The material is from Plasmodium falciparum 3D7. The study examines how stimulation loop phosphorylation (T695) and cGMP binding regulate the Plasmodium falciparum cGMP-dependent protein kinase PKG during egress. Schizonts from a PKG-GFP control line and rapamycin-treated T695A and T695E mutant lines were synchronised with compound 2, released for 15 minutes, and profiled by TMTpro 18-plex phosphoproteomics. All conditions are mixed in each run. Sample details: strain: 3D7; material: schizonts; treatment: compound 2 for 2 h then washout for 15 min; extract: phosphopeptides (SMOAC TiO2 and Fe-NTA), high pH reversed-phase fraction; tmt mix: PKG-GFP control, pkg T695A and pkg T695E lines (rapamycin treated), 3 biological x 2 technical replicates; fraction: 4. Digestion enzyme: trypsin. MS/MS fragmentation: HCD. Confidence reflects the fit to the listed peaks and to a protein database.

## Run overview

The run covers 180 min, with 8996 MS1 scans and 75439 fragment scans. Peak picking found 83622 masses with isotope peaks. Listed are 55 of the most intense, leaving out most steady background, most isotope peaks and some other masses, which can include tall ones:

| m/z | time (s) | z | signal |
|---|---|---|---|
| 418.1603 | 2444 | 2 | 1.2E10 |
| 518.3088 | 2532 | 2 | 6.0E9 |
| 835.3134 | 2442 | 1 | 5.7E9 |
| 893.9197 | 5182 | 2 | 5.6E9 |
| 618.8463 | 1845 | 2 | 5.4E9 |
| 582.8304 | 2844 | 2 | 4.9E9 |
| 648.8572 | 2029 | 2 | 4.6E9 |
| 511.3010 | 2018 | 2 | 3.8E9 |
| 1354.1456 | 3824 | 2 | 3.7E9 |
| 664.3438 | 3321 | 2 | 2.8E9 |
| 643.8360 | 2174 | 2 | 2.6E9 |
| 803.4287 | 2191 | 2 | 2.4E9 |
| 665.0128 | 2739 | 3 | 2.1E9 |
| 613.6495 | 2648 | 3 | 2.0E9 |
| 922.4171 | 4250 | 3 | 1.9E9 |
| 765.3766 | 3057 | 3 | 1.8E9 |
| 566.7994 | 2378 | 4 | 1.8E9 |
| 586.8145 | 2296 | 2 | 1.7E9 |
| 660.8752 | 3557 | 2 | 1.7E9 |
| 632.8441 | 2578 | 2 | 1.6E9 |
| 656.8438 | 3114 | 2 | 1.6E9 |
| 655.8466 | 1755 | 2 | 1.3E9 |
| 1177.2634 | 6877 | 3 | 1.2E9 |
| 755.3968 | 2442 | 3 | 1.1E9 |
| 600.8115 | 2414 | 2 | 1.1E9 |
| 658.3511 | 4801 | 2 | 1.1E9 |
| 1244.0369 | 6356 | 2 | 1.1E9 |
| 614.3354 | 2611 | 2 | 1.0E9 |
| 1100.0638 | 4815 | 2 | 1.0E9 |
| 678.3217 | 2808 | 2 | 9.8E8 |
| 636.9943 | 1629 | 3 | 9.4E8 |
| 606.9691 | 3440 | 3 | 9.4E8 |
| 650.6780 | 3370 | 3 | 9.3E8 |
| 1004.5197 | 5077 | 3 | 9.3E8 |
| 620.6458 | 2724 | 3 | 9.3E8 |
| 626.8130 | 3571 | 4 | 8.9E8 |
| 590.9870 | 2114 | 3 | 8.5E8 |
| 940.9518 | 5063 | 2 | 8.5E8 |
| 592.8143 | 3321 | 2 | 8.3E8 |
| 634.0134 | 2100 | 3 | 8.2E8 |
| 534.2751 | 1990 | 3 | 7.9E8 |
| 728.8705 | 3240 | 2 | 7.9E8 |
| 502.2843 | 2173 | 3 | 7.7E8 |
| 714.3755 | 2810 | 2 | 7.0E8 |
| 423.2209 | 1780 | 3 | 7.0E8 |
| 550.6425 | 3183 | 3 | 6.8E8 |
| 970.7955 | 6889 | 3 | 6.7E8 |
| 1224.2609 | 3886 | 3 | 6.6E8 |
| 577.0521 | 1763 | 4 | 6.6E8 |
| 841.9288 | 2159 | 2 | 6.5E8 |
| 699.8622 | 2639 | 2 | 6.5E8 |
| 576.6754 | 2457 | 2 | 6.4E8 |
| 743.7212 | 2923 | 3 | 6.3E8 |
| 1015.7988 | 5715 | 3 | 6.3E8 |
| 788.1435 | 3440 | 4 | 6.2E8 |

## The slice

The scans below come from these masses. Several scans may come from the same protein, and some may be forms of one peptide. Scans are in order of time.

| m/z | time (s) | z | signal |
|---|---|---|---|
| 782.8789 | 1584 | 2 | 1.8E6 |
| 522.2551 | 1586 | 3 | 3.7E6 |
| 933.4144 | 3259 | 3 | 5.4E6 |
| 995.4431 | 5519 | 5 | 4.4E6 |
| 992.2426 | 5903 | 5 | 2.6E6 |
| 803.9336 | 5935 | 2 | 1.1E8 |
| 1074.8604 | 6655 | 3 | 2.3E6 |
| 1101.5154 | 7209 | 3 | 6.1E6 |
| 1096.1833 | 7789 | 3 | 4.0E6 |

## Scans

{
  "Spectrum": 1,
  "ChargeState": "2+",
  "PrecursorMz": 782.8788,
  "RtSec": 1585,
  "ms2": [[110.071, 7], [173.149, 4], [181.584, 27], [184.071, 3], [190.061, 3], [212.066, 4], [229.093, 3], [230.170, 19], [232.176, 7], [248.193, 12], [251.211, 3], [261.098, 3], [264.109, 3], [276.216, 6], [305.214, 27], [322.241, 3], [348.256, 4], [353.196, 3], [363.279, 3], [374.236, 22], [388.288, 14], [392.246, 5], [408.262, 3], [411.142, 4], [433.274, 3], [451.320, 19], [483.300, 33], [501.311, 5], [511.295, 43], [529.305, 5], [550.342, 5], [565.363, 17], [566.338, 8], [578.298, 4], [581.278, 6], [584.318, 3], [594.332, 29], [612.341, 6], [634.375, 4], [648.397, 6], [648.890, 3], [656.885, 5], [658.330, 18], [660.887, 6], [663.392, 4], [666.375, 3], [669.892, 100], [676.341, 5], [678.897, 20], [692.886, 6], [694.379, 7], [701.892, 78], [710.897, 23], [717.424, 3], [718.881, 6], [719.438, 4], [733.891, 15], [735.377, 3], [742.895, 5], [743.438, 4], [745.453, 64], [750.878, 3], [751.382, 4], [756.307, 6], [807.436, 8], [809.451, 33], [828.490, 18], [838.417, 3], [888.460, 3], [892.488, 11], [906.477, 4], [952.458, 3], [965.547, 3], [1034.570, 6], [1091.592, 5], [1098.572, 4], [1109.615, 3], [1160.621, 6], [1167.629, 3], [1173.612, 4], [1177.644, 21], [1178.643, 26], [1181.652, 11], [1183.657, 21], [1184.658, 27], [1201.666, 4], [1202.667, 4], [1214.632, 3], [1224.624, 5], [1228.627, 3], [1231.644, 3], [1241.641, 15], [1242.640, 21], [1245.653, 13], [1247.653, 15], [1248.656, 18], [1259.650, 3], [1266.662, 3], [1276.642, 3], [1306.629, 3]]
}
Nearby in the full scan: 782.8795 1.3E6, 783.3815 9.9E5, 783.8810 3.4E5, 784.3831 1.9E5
What each peak is: y1 +K[TMTpro] = 451.320, y2 +N = 565.363, y4 +PM[Oxidation] = 809.451, b3 +[TMTpro]-S[Phospho]HM[Oxidation] = 756.307, y3-CH4SO = 648.397, y4-CH4SO = 745.453, y5-CH4SO = 892.488, b2-H3PO4 = 511.295, b3-H3PO4 = 658.330, a2 = 581.278, precursor-H3PO4++ = 733.891, precursor-CH4SO++ = 750.878, immonium H = 110.071, whole tag = 305.214, precursor-CH4SO++ M+1 = 751.382
Hits:
1. [TMTpro]-S[Phospho]HM[Oxidation]PM[Oxidation]NK[TMTpro] | 0.90
Protein: Cation transporting P-ATPase (PF3D7_0504000, Q8I461)

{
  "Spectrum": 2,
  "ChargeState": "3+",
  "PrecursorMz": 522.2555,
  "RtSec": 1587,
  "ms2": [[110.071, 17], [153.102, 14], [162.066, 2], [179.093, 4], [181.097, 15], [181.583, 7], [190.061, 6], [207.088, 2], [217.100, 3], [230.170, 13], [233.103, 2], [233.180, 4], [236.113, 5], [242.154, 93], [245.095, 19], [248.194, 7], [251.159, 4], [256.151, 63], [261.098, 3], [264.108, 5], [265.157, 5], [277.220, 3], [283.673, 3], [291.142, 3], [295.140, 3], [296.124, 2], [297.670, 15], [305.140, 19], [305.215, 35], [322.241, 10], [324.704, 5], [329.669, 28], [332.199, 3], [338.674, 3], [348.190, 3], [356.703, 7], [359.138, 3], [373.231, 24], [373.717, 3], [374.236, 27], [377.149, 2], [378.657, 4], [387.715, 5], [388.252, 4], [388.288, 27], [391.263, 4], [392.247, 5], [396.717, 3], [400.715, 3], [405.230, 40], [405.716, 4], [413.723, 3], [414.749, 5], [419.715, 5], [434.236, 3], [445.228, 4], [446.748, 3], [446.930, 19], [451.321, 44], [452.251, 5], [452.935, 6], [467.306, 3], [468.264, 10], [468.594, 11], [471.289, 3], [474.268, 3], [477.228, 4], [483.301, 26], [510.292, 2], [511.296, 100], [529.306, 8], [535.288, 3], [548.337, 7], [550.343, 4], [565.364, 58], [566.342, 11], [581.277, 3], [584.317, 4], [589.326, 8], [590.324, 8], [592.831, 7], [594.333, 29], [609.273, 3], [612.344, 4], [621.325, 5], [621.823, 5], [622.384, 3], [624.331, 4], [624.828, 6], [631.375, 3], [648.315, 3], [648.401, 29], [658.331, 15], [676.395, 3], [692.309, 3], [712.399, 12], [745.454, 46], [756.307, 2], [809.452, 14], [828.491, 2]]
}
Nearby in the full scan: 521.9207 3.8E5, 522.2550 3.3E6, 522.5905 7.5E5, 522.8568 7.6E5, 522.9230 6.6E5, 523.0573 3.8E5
Same neutral mass as scan 1, in a different charge state and at about the same time. Recurring here: that scan's b3, y1, y2 and y4.
What each peak is: y1 +K[TMTpro] = 451.321, y2 +N = 565.364, y3 +M[Oxidation] = 712.399, y3++ = 356.703, y4 +P = 809.452, y4++ = 405.230, b2 +[TMTpro]-S[Phospho]H = 609.273, b2++ = 305.140, b3 +M[Oxidation] = 756.307, b3++ = 378.657, y2-NH3 = 548.337, y3-CH4SO = 648.401, y3-CH4SO++ = 324.704, y3-NH3++ = 348.190, y4-CH4SO = 745.454, y4-CH4SO++ = 373.231, y4-NH3++ = 396.717, b2-H3PO4 = 511.296, b2-H3PO4++ = 256.151, b3-H3PO4 = 658.331, b3-CH4SO = 692.309, b3-H3PO4++ = 329.669, a2 = 581.277, PM[Oxidation]N internal = 359.138, immonium H = 110.071, whole tag = 305.215
Hits:
1. [TMTpro]-S[Phospho]HM[Oxidation]PM[Oxidation]NK[TMTpro] | 0.99
Protein: Cation transporting P-ATPase (PF3D7_0504000, Q8I461)

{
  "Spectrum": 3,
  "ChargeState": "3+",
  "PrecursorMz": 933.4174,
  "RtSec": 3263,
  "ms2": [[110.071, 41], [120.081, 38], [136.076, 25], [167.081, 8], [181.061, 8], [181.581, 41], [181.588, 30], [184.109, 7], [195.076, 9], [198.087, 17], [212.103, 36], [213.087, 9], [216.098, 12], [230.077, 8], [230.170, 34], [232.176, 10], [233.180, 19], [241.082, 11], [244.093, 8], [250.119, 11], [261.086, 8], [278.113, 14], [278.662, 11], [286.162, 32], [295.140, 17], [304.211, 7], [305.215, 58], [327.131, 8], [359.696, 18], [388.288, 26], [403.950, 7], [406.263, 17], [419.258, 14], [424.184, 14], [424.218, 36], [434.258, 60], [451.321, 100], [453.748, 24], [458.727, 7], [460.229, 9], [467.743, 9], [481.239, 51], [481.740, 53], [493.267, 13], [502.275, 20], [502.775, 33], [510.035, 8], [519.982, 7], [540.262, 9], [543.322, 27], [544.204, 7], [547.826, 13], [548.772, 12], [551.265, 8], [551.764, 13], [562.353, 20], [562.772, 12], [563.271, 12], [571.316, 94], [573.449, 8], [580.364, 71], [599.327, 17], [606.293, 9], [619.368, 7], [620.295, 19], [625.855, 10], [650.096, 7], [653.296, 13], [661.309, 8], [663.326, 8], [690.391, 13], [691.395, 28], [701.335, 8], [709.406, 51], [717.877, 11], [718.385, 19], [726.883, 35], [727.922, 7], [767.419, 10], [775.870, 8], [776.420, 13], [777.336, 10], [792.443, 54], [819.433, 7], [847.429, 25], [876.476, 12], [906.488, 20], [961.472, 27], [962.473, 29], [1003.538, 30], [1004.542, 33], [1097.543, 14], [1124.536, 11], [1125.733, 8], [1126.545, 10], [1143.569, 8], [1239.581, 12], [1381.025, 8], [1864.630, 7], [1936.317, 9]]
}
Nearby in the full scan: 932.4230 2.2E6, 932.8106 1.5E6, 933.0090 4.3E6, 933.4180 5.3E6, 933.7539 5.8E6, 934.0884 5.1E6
What each peak is: y1 +K[TMTpro] = 451.321, y2 +E = 580.364, y3 +E = 709.406, y6++ +PNT[Phospho] = 551.265, b1 +[TMTpro]-E = 434.258, b2 +H = 571.316, b2++ = 286.162, b3 +F = 718.385, b3++ = 359.696, b4 +E = 847.429, b4++ = 424.218, b5 +N = 961.472, b5++ = 481.239, b6 +Y = 1124.536, b6++ = 562.772, y2-H2O = 562.353, y3-H2O = 691.395, y4-H3PO4 = 792.443, y5-H3PO4 = 906.488, y5-H3PO4++ = 453.748, y6-H3PO4 = 1003.538, y6-H3PO4++ = 502.275, b8-H2O++ = 661.309, a1 = 406.263, a2 = 543.322, a3 = 690.391, a4 = 819.433, PN-CO internal = 184.109, NT-H2O internal = 198.087, PN internal = 212.103, NT internal = 216.098, ND internal = 230.077, EN internal = 244.093, NY-CO internal = 250.119, NY internal = 278.113, immonium H = 110.071, immonium F = 120.081, immonium Y = 136.076, whole tag = 305.215, b5++ M+1 = 481.740, b6++ M+1 = 563.271, b5 M+1 = 962.473, y6-H3PO4 M+1 = 1004.542
Hits:
1. [TMTpro]-EHFENYNTNDEPNT[Phospho]EEK[TMTpro] | 0.99
Protein: Cation transporting P-ATPase (PF3D7_0504000, Q8I461)

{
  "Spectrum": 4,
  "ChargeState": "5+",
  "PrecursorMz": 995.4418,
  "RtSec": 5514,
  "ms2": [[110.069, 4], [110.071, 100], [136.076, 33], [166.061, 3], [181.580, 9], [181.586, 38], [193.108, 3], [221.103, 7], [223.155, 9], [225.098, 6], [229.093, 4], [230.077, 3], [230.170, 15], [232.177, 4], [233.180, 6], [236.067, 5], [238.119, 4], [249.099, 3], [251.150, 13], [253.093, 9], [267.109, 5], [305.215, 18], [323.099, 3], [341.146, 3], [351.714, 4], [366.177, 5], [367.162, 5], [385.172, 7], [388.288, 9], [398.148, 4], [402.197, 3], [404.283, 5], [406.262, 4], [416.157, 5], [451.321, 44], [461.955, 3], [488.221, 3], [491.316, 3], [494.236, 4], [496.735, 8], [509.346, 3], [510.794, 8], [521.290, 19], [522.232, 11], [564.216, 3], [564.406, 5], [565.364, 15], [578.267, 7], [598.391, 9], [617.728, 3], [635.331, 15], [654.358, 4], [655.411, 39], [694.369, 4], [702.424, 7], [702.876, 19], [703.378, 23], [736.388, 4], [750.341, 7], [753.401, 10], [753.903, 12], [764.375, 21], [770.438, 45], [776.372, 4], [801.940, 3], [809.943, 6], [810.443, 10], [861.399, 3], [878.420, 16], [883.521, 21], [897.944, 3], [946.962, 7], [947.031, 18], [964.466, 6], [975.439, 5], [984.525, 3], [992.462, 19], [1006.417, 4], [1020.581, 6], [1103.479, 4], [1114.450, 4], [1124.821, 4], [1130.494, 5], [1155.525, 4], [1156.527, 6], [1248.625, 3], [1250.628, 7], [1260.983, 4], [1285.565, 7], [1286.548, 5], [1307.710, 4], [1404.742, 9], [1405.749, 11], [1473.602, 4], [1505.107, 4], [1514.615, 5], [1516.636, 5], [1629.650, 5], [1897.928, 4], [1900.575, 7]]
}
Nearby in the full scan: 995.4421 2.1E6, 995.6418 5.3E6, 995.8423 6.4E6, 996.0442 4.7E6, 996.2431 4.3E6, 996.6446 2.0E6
What each peak is: y1 +K[TMTpro] = 451.321, y2 +F = 598.391, y3 +G = 655.411, y4 +D = 770.438, y5 +L = 883.521, y6 +H = 1020.581, y6++ = 510.794, y10 = 1404.742, y10++ = 702.876, y11++ +T = 753.401, y12++ +L = 809.943, b1 +[TMTpro]-T = 406.262, b2 +D = 521.290, b3 +N = 635.331, b4 +E = 764.375, b5 +N = 878.420, b6 +N = 992.462, b7 +Y = 1155.525, b10 +EDD = 1514.615, b14++ = 1006.417, y10-NH3++ = 694.369, b5-NH3 = 861.399, b6-NH3 = 975.439, a6 = 964.466, HL-CO internal = 223.155, DH-CO internal = 225.098, NN internal = 229.093, DN internal = 230.077, EH-H2O internal = 249.099, HL internal = 251.150, DH internal = 253.093, EH internal = 267.109, DHL internal = 366.177, PGTE internal = 385.172, YDH internal = 416.157, PGTEH internal = 522.232, immonium H = 110.071, immonium Y = 136.076, whole tag = 305.215, y10++ M+1 = 703.378, y11++ M+1 = 753.903, y12++ M+1 = 810.443, y10 M+1 = 1405.749
Hits:
1. [TMTpro]-TDNENNYEDDNVM[Oxidation]HNQS[Phospho]DYQYDHLLTPGTEHLDGFK[TMTpro] | 0.60
2. [TMTpro]-TDNENNYEDDNVM[Oxidation]HNQSDY[Phospho]QYDHLLTPGTEHLDGFK[TMTpro] | 0.15
3. [TMTpro]-TDNENNYEDDNVM[Oxidation]HNQSDYQY[Phospho]DHLLTPGTEHLDGFK[TMTpro] | 0.15
The peaks do not settle the modification site.
Protein: Cation transporting P-ATPase (PF3D7_0504000, Q8I461)

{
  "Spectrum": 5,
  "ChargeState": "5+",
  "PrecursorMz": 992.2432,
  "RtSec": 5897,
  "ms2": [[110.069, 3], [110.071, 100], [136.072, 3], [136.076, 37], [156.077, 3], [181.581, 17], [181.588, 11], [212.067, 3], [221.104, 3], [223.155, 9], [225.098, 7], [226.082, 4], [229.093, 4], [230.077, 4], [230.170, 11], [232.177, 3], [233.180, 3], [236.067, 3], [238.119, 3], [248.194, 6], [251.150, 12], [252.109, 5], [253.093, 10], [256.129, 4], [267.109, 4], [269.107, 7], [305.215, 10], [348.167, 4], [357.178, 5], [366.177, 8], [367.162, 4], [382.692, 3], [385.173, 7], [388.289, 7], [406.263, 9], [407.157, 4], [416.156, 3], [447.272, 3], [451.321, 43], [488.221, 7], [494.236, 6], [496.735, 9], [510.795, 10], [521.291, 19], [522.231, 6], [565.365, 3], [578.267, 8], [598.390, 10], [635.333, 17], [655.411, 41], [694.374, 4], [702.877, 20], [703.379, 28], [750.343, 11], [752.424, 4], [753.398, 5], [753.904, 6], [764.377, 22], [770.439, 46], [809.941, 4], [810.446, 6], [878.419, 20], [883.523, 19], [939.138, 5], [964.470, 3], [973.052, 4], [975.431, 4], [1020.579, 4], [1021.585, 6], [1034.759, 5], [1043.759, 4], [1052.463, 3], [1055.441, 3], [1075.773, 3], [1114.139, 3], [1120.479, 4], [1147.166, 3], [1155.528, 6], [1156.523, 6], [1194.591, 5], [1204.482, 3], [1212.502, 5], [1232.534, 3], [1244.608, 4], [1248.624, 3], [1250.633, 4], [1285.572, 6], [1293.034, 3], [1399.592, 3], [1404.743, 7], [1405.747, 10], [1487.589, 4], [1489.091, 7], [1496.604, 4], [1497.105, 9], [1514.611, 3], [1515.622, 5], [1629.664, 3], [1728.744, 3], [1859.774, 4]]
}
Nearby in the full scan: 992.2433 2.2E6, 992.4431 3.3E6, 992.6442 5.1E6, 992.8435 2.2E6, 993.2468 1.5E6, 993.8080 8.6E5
What each peak is: y1 +K[TMTpro] = 451.321, y2 +F = 598.390, y3 +G = 655.411, y4 +D = 770.439, y5 +L = 883.523, y6 +H = 1020.579, y6++ = 510.795, y10 = 1404.743, y10++ = 702.877, y11++ +T = 753.398, y12++ +L = 809.941, b1 +[TMTpro]-T = 406.263, b2 +D = 521.291, b3 +N = 635.333, b4 +E = 764.377, b5 +N = 878.419, b7 +NY = 1155.528, b9 +ED = 1399.592, b10 +D = 1514.611, b15++ = 1055.441, b21++ = 1487.589, y4-H2O = 752.424, b6-NH3 = 975.431, b10-H2O = 1496.604, b19-H3PO4++ = 1293.034, HL-CO internal = 223.155, DH-CO internal = 225.098, NN internal = 229.093, DN internal = 230.077, TPG-H2O internal = 238.119, HL internal = 251.150, HN internal = 252.109, DH internal = 253.093, TPG internal = 256.129, EH internal = 267.109, MH internal = 269.107, TPGT internal = 357.178, DHL internal = 366.177, PGTE internal = 385.173, NYE internal = 407.157, YDH internal = 416.156, PGTEH internal = 522.231, immonium H = 110.071, immonium Y = 136.076, whole tag = 305.215, y10++ M+1 = 703.379, y11++ M+1 = 753.904, y12++ M+1 = 810.446, b7 M+1 = 1156.523, y10 M+1 = 1405.747, b10 M+1 = 1515.622
Hits:
1. [TMTpro]-TDNENNYEDDNVMHNQS[Phospho]DYQYDHLLTPGTEHLDGFK[TMTpro] | 0.75
2. [TMTpro]-TDNENNYEDDNVMHNQSDY[Phospho]QYDHLLTPGTEHLDGFK[TMTpro] | 0.10
3. [TMTpro]-TDNENNYEDDNVMHNQSDYQY[Phospho]DHLLTPGTEHLDGFK[TMTpro] | 0.10
The peaks do not settle the modification site.
Protein: Cation transporting P-ATPase (PF3D7_0504000, Q8I461)

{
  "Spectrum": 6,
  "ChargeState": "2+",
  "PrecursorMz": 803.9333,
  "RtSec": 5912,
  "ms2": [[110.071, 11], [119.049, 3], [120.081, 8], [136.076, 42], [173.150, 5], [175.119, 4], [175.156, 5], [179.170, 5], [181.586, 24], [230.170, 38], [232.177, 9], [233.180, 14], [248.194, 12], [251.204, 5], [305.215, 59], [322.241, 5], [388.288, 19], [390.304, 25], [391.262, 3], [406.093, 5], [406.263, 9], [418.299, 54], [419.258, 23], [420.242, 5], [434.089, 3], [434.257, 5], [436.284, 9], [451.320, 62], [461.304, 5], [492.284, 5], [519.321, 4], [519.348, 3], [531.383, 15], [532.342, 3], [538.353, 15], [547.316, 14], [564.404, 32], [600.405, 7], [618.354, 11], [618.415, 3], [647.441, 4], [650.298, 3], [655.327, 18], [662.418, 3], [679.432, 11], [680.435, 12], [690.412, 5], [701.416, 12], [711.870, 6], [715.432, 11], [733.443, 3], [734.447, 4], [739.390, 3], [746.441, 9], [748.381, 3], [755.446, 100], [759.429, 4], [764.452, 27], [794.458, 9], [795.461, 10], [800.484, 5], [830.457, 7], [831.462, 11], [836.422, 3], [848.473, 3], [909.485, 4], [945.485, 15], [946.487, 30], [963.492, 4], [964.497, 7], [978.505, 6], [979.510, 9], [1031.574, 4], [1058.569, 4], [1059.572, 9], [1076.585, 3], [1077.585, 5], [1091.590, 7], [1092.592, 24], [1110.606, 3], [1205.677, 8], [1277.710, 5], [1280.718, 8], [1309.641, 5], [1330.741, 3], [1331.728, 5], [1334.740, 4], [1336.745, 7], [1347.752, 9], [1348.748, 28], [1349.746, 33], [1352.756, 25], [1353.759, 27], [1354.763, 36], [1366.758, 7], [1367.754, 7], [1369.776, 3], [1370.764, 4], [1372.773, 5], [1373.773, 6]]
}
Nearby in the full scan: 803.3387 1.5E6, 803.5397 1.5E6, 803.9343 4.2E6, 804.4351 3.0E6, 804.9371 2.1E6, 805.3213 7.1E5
What each peak is: y1 +K[TMTpro] = 451.320, y2 +L = 564.404, y3 +D = 679.432, y4 +D = 794.458, y5 +D = 909.485, b1 +[TMTpro]-L = 418.299, b2 +L = 531.383, y6-H3PO4 = 978.505, y7-H3PO4 = 1091.590, b3-H3PO4 = 600.405, b4-H3PO4 = 715.432, b5-H3PO4 = 830.457, b6-H3PO4 = 945.485, b7-H3PO4 = 1058.569, a1 = 390.304, whole tag = 305.215
Hits:
1. [TMTpro]-LLS[Phospho]DDDLK[TMTpro] | 0.98
Protein: Cation transporting P-ATPase (PF3D7_0504000, Q8I461)

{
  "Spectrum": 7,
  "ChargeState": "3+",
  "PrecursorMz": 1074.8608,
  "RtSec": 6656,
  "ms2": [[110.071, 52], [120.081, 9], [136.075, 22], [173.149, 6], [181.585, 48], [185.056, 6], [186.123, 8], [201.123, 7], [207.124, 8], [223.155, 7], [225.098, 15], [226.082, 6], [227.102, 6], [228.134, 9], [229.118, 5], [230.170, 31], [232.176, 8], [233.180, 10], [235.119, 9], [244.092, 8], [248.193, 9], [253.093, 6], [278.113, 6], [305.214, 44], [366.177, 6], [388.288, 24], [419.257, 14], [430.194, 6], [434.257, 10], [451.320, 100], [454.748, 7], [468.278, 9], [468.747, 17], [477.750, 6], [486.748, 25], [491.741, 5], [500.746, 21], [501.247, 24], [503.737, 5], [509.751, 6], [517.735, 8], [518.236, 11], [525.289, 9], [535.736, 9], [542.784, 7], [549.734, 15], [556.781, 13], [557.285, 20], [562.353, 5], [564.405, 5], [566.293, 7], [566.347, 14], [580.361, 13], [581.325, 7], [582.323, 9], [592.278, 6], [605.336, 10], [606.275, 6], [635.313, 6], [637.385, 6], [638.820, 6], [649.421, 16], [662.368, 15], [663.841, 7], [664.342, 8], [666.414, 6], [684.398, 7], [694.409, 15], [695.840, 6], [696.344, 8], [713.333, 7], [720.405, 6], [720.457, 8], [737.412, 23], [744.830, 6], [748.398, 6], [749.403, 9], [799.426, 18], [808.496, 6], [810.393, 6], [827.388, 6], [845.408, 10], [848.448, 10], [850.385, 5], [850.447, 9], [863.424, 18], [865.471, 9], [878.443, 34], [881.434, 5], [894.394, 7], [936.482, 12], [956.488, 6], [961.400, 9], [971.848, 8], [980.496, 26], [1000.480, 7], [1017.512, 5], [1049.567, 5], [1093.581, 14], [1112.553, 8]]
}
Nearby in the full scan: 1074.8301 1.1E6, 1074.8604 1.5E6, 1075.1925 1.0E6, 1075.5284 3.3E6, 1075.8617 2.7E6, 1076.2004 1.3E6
What each peak is: y1 +K[TMTpro] = 451.320, y2 +D = 566.347, y4 +GN = 737.412, y5 +Q = 865.471, y6 +D = 980.496, y7 +I = 1093.581, b2 +[TMTpro]-M[Oxidation]N = 566.293, b5 +S[Phospho]ID = 961.400, b6++ +H = 549.734, b7++ +I = 606.275, b9++ +YN = 744.830, y5-NH3 = 848.448, b3-H3PO4 = 635.313, b4-H3PO4 = 748.398, b5-H3PO4 = 863.424, b6-H3PO4 = 1000.480, b6-H3PO4++ = 500.746, b7-H3PO4++ = 557.285, b8-H3PO4++ = 638.820, b9-H3PO4++ = 695.840, IDH internal = 366.177, NIDS internal = 430.194, immonium H = 110.071, immonium Y = 136.075, whole tag = 305.214, b6-H3PO4++ M+1 = 501.247, b9-H3PO4++ M+1 = 696.344
Hits:
1. [TMTpro]-M[Oxidation]NS[Phospho]IDHIYNIDSLNVIDQGNDK[TMTpro] | 0.99
Protein: Cation transporting P-ATPase (PF3D7_0504000, Q8I461)

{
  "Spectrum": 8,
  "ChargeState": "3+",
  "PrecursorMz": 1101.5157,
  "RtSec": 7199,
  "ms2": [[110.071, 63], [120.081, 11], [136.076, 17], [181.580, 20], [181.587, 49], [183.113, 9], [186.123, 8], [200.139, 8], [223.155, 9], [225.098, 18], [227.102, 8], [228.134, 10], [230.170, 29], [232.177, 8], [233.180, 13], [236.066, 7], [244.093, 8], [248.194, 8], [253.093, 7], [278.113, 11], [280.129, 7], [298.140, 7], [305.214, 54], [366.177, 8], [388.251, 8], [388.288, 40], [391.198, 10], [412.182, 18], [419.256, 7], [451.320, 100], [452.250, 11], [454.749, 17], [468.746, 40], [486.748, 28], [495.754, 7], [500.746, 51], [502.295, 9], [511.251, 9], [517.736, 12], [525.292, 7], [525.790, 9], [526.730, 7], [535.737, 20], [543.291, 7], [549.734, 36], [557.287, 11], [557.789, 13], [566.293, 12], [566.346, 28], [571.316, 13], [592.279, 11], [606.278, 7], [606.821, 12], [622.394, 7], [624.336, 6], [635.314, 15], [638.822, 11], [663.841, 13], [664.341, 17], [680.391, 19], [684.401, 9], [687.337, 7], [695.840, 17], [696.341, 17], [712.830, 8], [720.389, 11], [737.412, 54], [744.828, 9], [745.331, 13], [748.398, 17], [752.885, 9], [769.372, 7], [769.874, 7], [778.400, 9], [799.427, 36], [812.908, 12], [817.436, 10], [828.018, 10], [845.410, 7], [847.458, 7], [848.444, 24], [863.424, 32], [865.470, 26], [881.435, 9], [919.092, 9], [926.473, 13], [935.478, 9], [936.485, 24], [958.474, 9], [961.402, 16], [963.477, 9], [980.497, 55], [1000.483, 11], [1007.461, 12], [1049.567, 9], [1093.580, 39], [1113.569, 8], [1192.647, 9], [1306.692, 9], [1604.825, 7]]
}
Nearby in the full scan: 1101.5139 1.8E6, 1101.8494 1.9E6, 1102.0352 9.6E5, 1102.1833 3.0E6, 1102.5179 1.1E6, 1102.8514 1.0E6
Compared with scan 7, this peptide measures about 79.96 Da heavier. Recurring here: that scan's b7++, b9++, y1, y2, y4, y5, y6 and y7.
What each peak is: y1 +K[TMTpro] = 451.320, y2 +D = 566.346, y3 +N = 680.391, y4 +G = 737.412, y5 +Q = 865.470, y6 +D = 980.497, y7 +I = 1093.580, y8 +V = 1192.647, y9 +N = 1306.692, b1 +[TMTpro]-M[Oxidation] = 452.250, b2 +N = 566.293, b5 +S[Phospho]ID = 961.402, b6++ +H = 549.734, b7++ +I = 606.278, b9++ +YN = 744.828, y4-NH3 = 720.389, y5-H2O = 847.458, y5-NH3 = 848.444, y6-NH3 = 963.477, b2-CH4SO = 502.295, b3-H3PO4 = 635.314, b4-H3PO4 = 748.398, b5-H3PO4 = 863.424, b6-H3PO4 = 1000.483, b6-H3PO4++ = 500.746, b7-H3PO4 = 1113.569, b7-H3PO4++ = 557.287, b8-H3PO4++ = 638.822, b9-H3PO4++ = 695.840, NI-CO internal = 200.139, DH-CO internal = 225.098, NI internal = 228.134, DQ internal = 244.093, DH internal = 253.093, YN internal = 278.113, IDH internal = 366.177, IYN internal = 391.198, immonium H = 110.071, immonium Y = 136.076, whole tag = 305.214, b7-H3PO4++ M+1 = 557.789, b9-H3PO4++ M+1 = 696.341, b9++ M+1 = 745.331
Hits:
1. [TMTpro]-M[Oxidation]NS[Phospho]IDHIYNIDS[Phospho]LNVIDQGNDK[TMTpro] | 0.99
Protein: Cation transporting P-ATPase (PF3D7_0504000, Q8I461)

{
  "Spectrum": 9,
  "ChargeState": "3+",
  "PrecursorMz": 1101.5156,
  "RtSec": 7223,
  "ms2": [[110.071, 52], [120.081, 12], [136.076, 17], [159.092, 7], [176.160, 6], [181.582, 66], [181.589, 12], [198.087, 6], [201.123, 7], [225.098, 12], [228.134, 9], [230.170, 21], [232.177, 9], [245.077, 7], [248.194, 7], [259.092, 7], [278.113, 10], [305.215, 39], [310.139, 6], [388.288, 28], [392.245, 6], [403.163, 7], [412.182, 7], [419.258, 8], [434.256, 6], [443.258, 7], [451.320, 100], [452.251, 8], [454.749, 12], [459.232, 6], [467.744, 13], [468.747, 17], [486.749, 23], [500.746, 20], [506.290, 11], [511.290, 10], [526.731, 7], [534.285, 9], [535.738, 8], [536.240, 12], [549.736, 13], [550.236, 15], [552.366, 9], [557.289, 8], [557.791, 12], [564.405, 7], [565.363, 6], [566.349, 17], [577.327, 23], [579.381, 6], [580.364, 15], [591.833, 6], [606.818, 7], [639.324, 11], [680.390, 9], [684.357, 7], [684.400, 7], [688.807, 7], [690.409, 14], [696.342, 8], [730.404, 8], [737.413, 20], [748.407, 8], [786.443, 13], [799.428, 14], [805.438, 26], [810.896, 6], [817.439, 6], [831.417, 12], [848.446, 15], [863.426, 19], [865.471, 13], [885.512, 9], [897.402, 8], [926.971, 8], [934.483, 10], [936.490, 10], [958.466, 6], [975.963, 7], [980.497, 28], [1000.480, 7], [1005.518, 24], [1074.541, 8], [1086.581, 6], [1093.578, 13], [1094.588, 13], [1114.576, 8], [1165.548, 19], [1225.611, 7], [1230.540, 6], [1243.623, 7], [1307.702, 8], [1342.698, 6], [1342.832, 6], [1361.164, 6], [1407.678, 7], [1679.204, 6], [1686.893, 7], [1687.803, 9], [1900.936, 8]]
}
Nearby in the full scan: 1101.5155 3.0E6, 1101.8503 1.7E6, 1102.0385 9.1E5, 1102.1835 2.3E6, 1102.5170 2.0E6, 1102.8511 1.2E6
Same precursor as scan 8 and at about the same time. A modification may sit on another residue here, which would move the fragments between the two sites. Shared peaks include that scan's b6++, y1, y2, y3, y4, y5, y6 and y7.
What each peak is: y1 +K[TMTpro] = 451.320, y2 +D = 566.349, y3 +N = 680.390, y4 +G = 737.413, y5 +Q = 865.471, y6 +D = 980.497, y7 +I = 1093.578, b1 +[TMTpro]-M[Oxidation] = 452.251, b6++ = 549.736, y5-NH3 = 848.446, b5-H3PO4 = 863.426, b5-CH4SO = 897.402, b6-H3PO4 = 1000.480, b6-H3PO4++ = 500.746, b7-H3PO4++ = 557.289, immonium H = 110.071, immonium Y = 136.076, whole tag = 305.215, b6++ M+1 = 550.236, y7 M+1 = 1094.588
Hits:
1. [TMTpro]-M[Oxidation]NS[Phospho]IDHIY[Phospho]NIDSLNVIDQGNDK[TMTpro] | 0.60
2. [TMTpro]-M[Oxidation]NS[Phospho]IDHIYNIDS[Phospho]LNVIDQGNDK[TMTpro] | 0.40
The peaks do not settle the modification site.
Protein: Cation transporting P-ATPase (PF3D7_0504000, Q8I461)

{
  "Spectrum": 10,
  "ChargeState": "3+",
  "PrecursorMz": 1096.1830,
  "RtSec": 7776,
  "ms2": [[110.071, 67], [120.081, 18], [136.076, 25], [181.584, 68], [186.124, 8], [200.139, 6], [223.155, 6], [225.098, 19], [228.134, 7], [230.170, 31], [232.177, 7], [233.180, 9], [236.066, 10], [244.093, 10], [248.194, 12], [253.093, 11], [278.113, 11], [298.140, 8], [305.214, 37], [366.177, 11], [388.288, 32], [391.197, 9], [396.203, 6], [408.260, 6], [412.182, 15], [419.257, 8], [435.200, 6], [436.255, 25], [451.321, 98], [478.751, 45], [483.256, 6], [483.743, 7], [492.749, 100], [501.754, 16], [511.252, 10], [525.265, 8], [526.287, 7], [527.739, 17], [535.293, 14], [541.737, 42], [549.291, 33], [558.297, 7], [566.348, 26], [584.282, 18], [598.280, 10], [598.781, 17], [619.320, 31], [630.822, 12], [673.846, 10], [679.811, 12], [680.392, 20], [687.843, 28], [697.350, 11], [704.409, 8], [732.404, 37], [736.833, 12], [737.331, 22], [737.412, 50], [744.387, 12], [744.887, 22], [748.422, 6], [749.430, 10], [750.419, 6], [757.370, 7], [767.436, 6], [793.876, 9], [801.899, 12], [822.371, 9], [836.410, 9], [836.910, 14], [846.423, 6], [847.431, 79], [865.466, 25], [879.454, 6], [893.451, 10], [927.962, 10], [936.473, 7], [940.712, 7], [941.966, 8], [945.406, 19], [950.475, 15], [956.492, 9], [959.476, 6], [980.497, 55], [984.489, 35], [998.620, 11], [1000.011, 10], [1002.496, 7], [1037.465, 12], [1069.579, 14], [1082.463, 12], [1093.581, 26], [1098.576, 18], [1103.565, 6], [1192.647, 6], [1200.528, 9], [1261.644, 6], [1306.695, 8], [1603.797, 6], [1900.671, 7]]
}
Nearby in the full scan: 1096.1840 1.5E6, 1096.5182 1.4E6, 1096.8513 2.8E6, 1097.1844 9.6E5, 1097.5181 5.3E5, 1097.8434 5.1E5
Relative to scan 8, this peptide measures about 16.00 Da lighter. Recurring here: scan 8's y2, y3, y4, y5, y6, y7, y8 and y9. Moved by the same mass, divided by the ion's charge: that scan's b1 to 436.255, b5 to 945.406, b6++ to 541.737, b7++ to 598.280, b9++ to 736.833.
What each peak is: y1 +K[TMTpro] = 451.321, y2 +D = 566.348, y3 +N = 680.392, y4 +G = 737.412, y5 +Q = 865.466, y6 +D = 980.497, y7 +I = 1093.581, y8 +V = 1192.647, y9 +N = 1306.695, b1 +[TMTpro]-M = 436.255, b5 = 945.406, b6 +H = 1082.463, b6++ = 541.737, b7++ +I = 598.280, b8++ +Y = 679.811, b9++ +N = 736.833, b3-H3PO4 = 619.320, b4-H3PO4 = 732.404, b5-H3PO4 = 847.431, b6-H3PO4 = 984.489, b6-H3PO4++ = 492.749, b7-H3PO4++ = 549.291, b8-H3PO4++ = 630.822, b9-H3PO4++ = 687.843, b10-H3PO4++ = 744.387, b11-H3PO4++ = 801.899, a1 = 408.260, NI-CO internal = 200.139, DH-CO internal = 225.098, NI internal = 228.134, DQ internal = 244.093, DH internal = 253.093, YN internal = 278.113, IDH internal = 366.177, IYN internal = 391.197, immonium H = 110.071, immonium Y = 136.076, whole tag = 305.214, b10-H3PO4++ M+1 = 744.887
Hits:
1. [TMTpro]-MNS[Phospho]IDHIYNIDS[Phospho]LNVIDQGNDK[TMTpro] | 0.99
Protein: Cation transporting P-ATPase (PF3D7_0504000, Q8I461)

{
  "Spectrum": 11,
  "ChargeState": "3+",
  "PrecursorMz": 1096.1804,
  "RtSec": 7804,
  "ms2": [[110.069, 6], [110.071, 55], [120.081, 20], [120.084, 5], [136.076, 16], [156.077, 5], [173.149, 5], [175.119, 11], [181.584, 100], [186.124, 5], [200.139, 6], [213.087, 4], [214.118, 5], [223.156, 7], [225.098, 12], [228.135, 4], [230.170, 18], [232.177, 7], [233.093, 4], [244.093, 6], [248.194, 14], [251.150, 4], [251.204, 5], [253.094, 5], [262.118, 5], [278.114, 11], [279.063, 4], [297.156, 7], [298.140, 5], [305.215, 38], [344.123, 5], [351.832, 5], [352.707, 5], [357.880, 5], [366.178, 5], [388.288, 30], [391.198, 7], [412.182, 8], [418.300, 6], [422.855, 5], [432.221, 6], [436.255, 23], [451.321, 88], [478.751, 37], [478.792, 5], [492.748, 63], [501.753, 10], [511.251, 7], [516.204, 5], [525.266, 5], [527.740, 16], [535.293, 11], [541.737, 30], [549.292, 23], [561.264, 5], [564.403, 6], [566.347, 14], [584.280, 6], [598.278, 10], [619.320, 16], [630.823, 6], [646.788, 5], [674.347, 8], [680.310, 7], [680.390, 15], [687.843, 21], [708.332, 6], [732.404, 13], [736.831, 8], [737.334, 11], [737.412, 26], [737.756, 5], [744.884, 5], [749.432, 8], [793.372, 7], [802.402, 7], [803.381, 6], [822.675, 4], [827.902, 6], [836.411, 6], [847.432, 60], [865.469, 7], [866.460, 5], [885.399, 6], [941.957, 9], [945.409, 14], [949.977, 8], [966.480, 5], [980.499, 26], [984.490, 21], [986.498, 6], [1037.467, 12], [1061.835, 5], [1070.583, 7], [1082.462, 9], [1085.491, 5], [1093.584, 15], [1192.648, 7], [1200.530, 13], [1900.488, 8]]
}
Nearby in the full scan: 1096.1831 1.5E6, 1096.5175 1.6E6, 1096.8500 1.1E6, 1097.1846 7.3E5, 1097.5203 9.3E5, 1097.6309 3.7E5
The same precursor as scan 10 and at about the same time. Shared peaks include scan 10's y1, y2, y3, y4, y5, y6, y7 and y8.
What each peak is: y1 +K[TMTpro] = 451.321, y2 +D = 566.347, y3 +N = 680.390, y4 +G = 737.412, y5 +Q = 865.469, y6 +D = 980.499, y7 +I = 1093.584, y8 +V = 1192.648, b1 +[TMTpro]-M = 436.255, b5 = 945.409, b6 +H = 1082.462, b6++ = 541.737, b7++ +I = 598.278, b9++ +YN = 736.831, b10++ +I = 793.372, b3-H3PO4 = 619.320, b4-H3PO4 = 732.404, b5-H3PO4 = 847.432, b6-H3PO4 = 984.490, b6-H3PO4++ = 492.748, b7-H3PO4++ = 549.292, b8-H3PO4++ = 630.823, b9-H3PO4++ = 687.843, b12-H3PO4++ = 885.399, NV-CO internal = 186.124, NI-CO internal = 200.139, NV internal = 214.118, HI-CO internal = 223.156, DH-CO internal = 225.098, NI internal = 228.135, DQ internal = 244.093, HI internal = 251.150, DH internal = 253.094, YN internal = 278.114, IDH internal = 366.178, IYN internal = 391.198, immonium H = 110.071, immonium Y = 136.076, whole tag = 305.215, b9++ M+1 = 737.334
Hits:
1. [TMTpro]-MNS[Phospho]IDHIYNIDS[Phospho]LNVIDQGNDK[TMTpro] | 0.99
Protein: Cation transporting P-ATPase (PF3D7_0504000, Q8I461)

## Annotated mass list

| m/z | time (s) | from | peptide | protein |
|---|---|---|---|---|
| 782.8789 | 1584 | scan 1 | [TMTpro]-S[Phospho]HM[Oxidation]PM[Oxidation]NK[TMTpro] | Cation transporting P-ATPase (Q8I461) |
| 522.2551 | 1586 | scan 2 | [TMTpro]-S[Phospho]HM[Oxidation]PM[Oxidation]NK[TMTpro] | Cation transporting P-ATPase (Q8I461) |
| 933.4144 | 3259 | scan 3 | [TMTpro]-EHFENYNTNDEPNT[Phospho]EEK[TMTpro] | Cation transporting P-ATPase (Q8I461) |
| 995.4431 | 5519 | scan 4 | [TMTpro]-TDNENNYEDDNVM[Oxidation]HNQS[Phospho]DYQYDHLLTPGTEHLDGFK[TMTpro] (site uncertain) | Cation transporting P-ATPase (Q8I461) |
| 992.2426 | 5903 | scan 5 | [TMTpro]-TDNENNYEDDNVMHNQS[Phospho]DYQYDHLLTPGTEHLDGFK[TMTpro] (site uncertain) | Cation transporting P-ATPase (Q8I461) |
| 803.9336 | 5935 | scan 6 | [TMTpro]-LLS[Phospho]DDDLK[TMTpro] | Cation transporting P-ATPase (Q8I461) |
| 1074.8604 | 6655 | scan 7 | [TMTpro]-M[Oxidation]NS[Phospho]IDHIYNIDSLNVIDQGNDK[TMTpro] | Cation transporting P-ATPase (Q8I461) |
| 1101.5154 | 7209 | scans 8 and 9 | [TMTpro]-M[Oxidation]NS[Phospho]IDHIYNIDS[Phospho]LNVIDQGNDK[TMTpro] | Cation transporting P-ATPase (Q8I461) |
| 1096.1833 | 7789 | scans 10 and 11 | [TMTpro]-MNS[Phospho]IDHIYNIDS[Phospho]LNVIDQGNDK[TMTpro] | Cation transporting P-ATPase (Q8I461) |

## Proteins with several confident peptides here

- Scans 1, 2, 3, 4, 5, 6, 7, 8, 9, 10 and 11: 5 peptides of Cation transporting P-ATPase (PF3D7_0504000, Q8I461). These scans cover residues 327-348, 1014-1021, 1157-1163, 1262-1278 and 1801-1836 of its 2393 residues.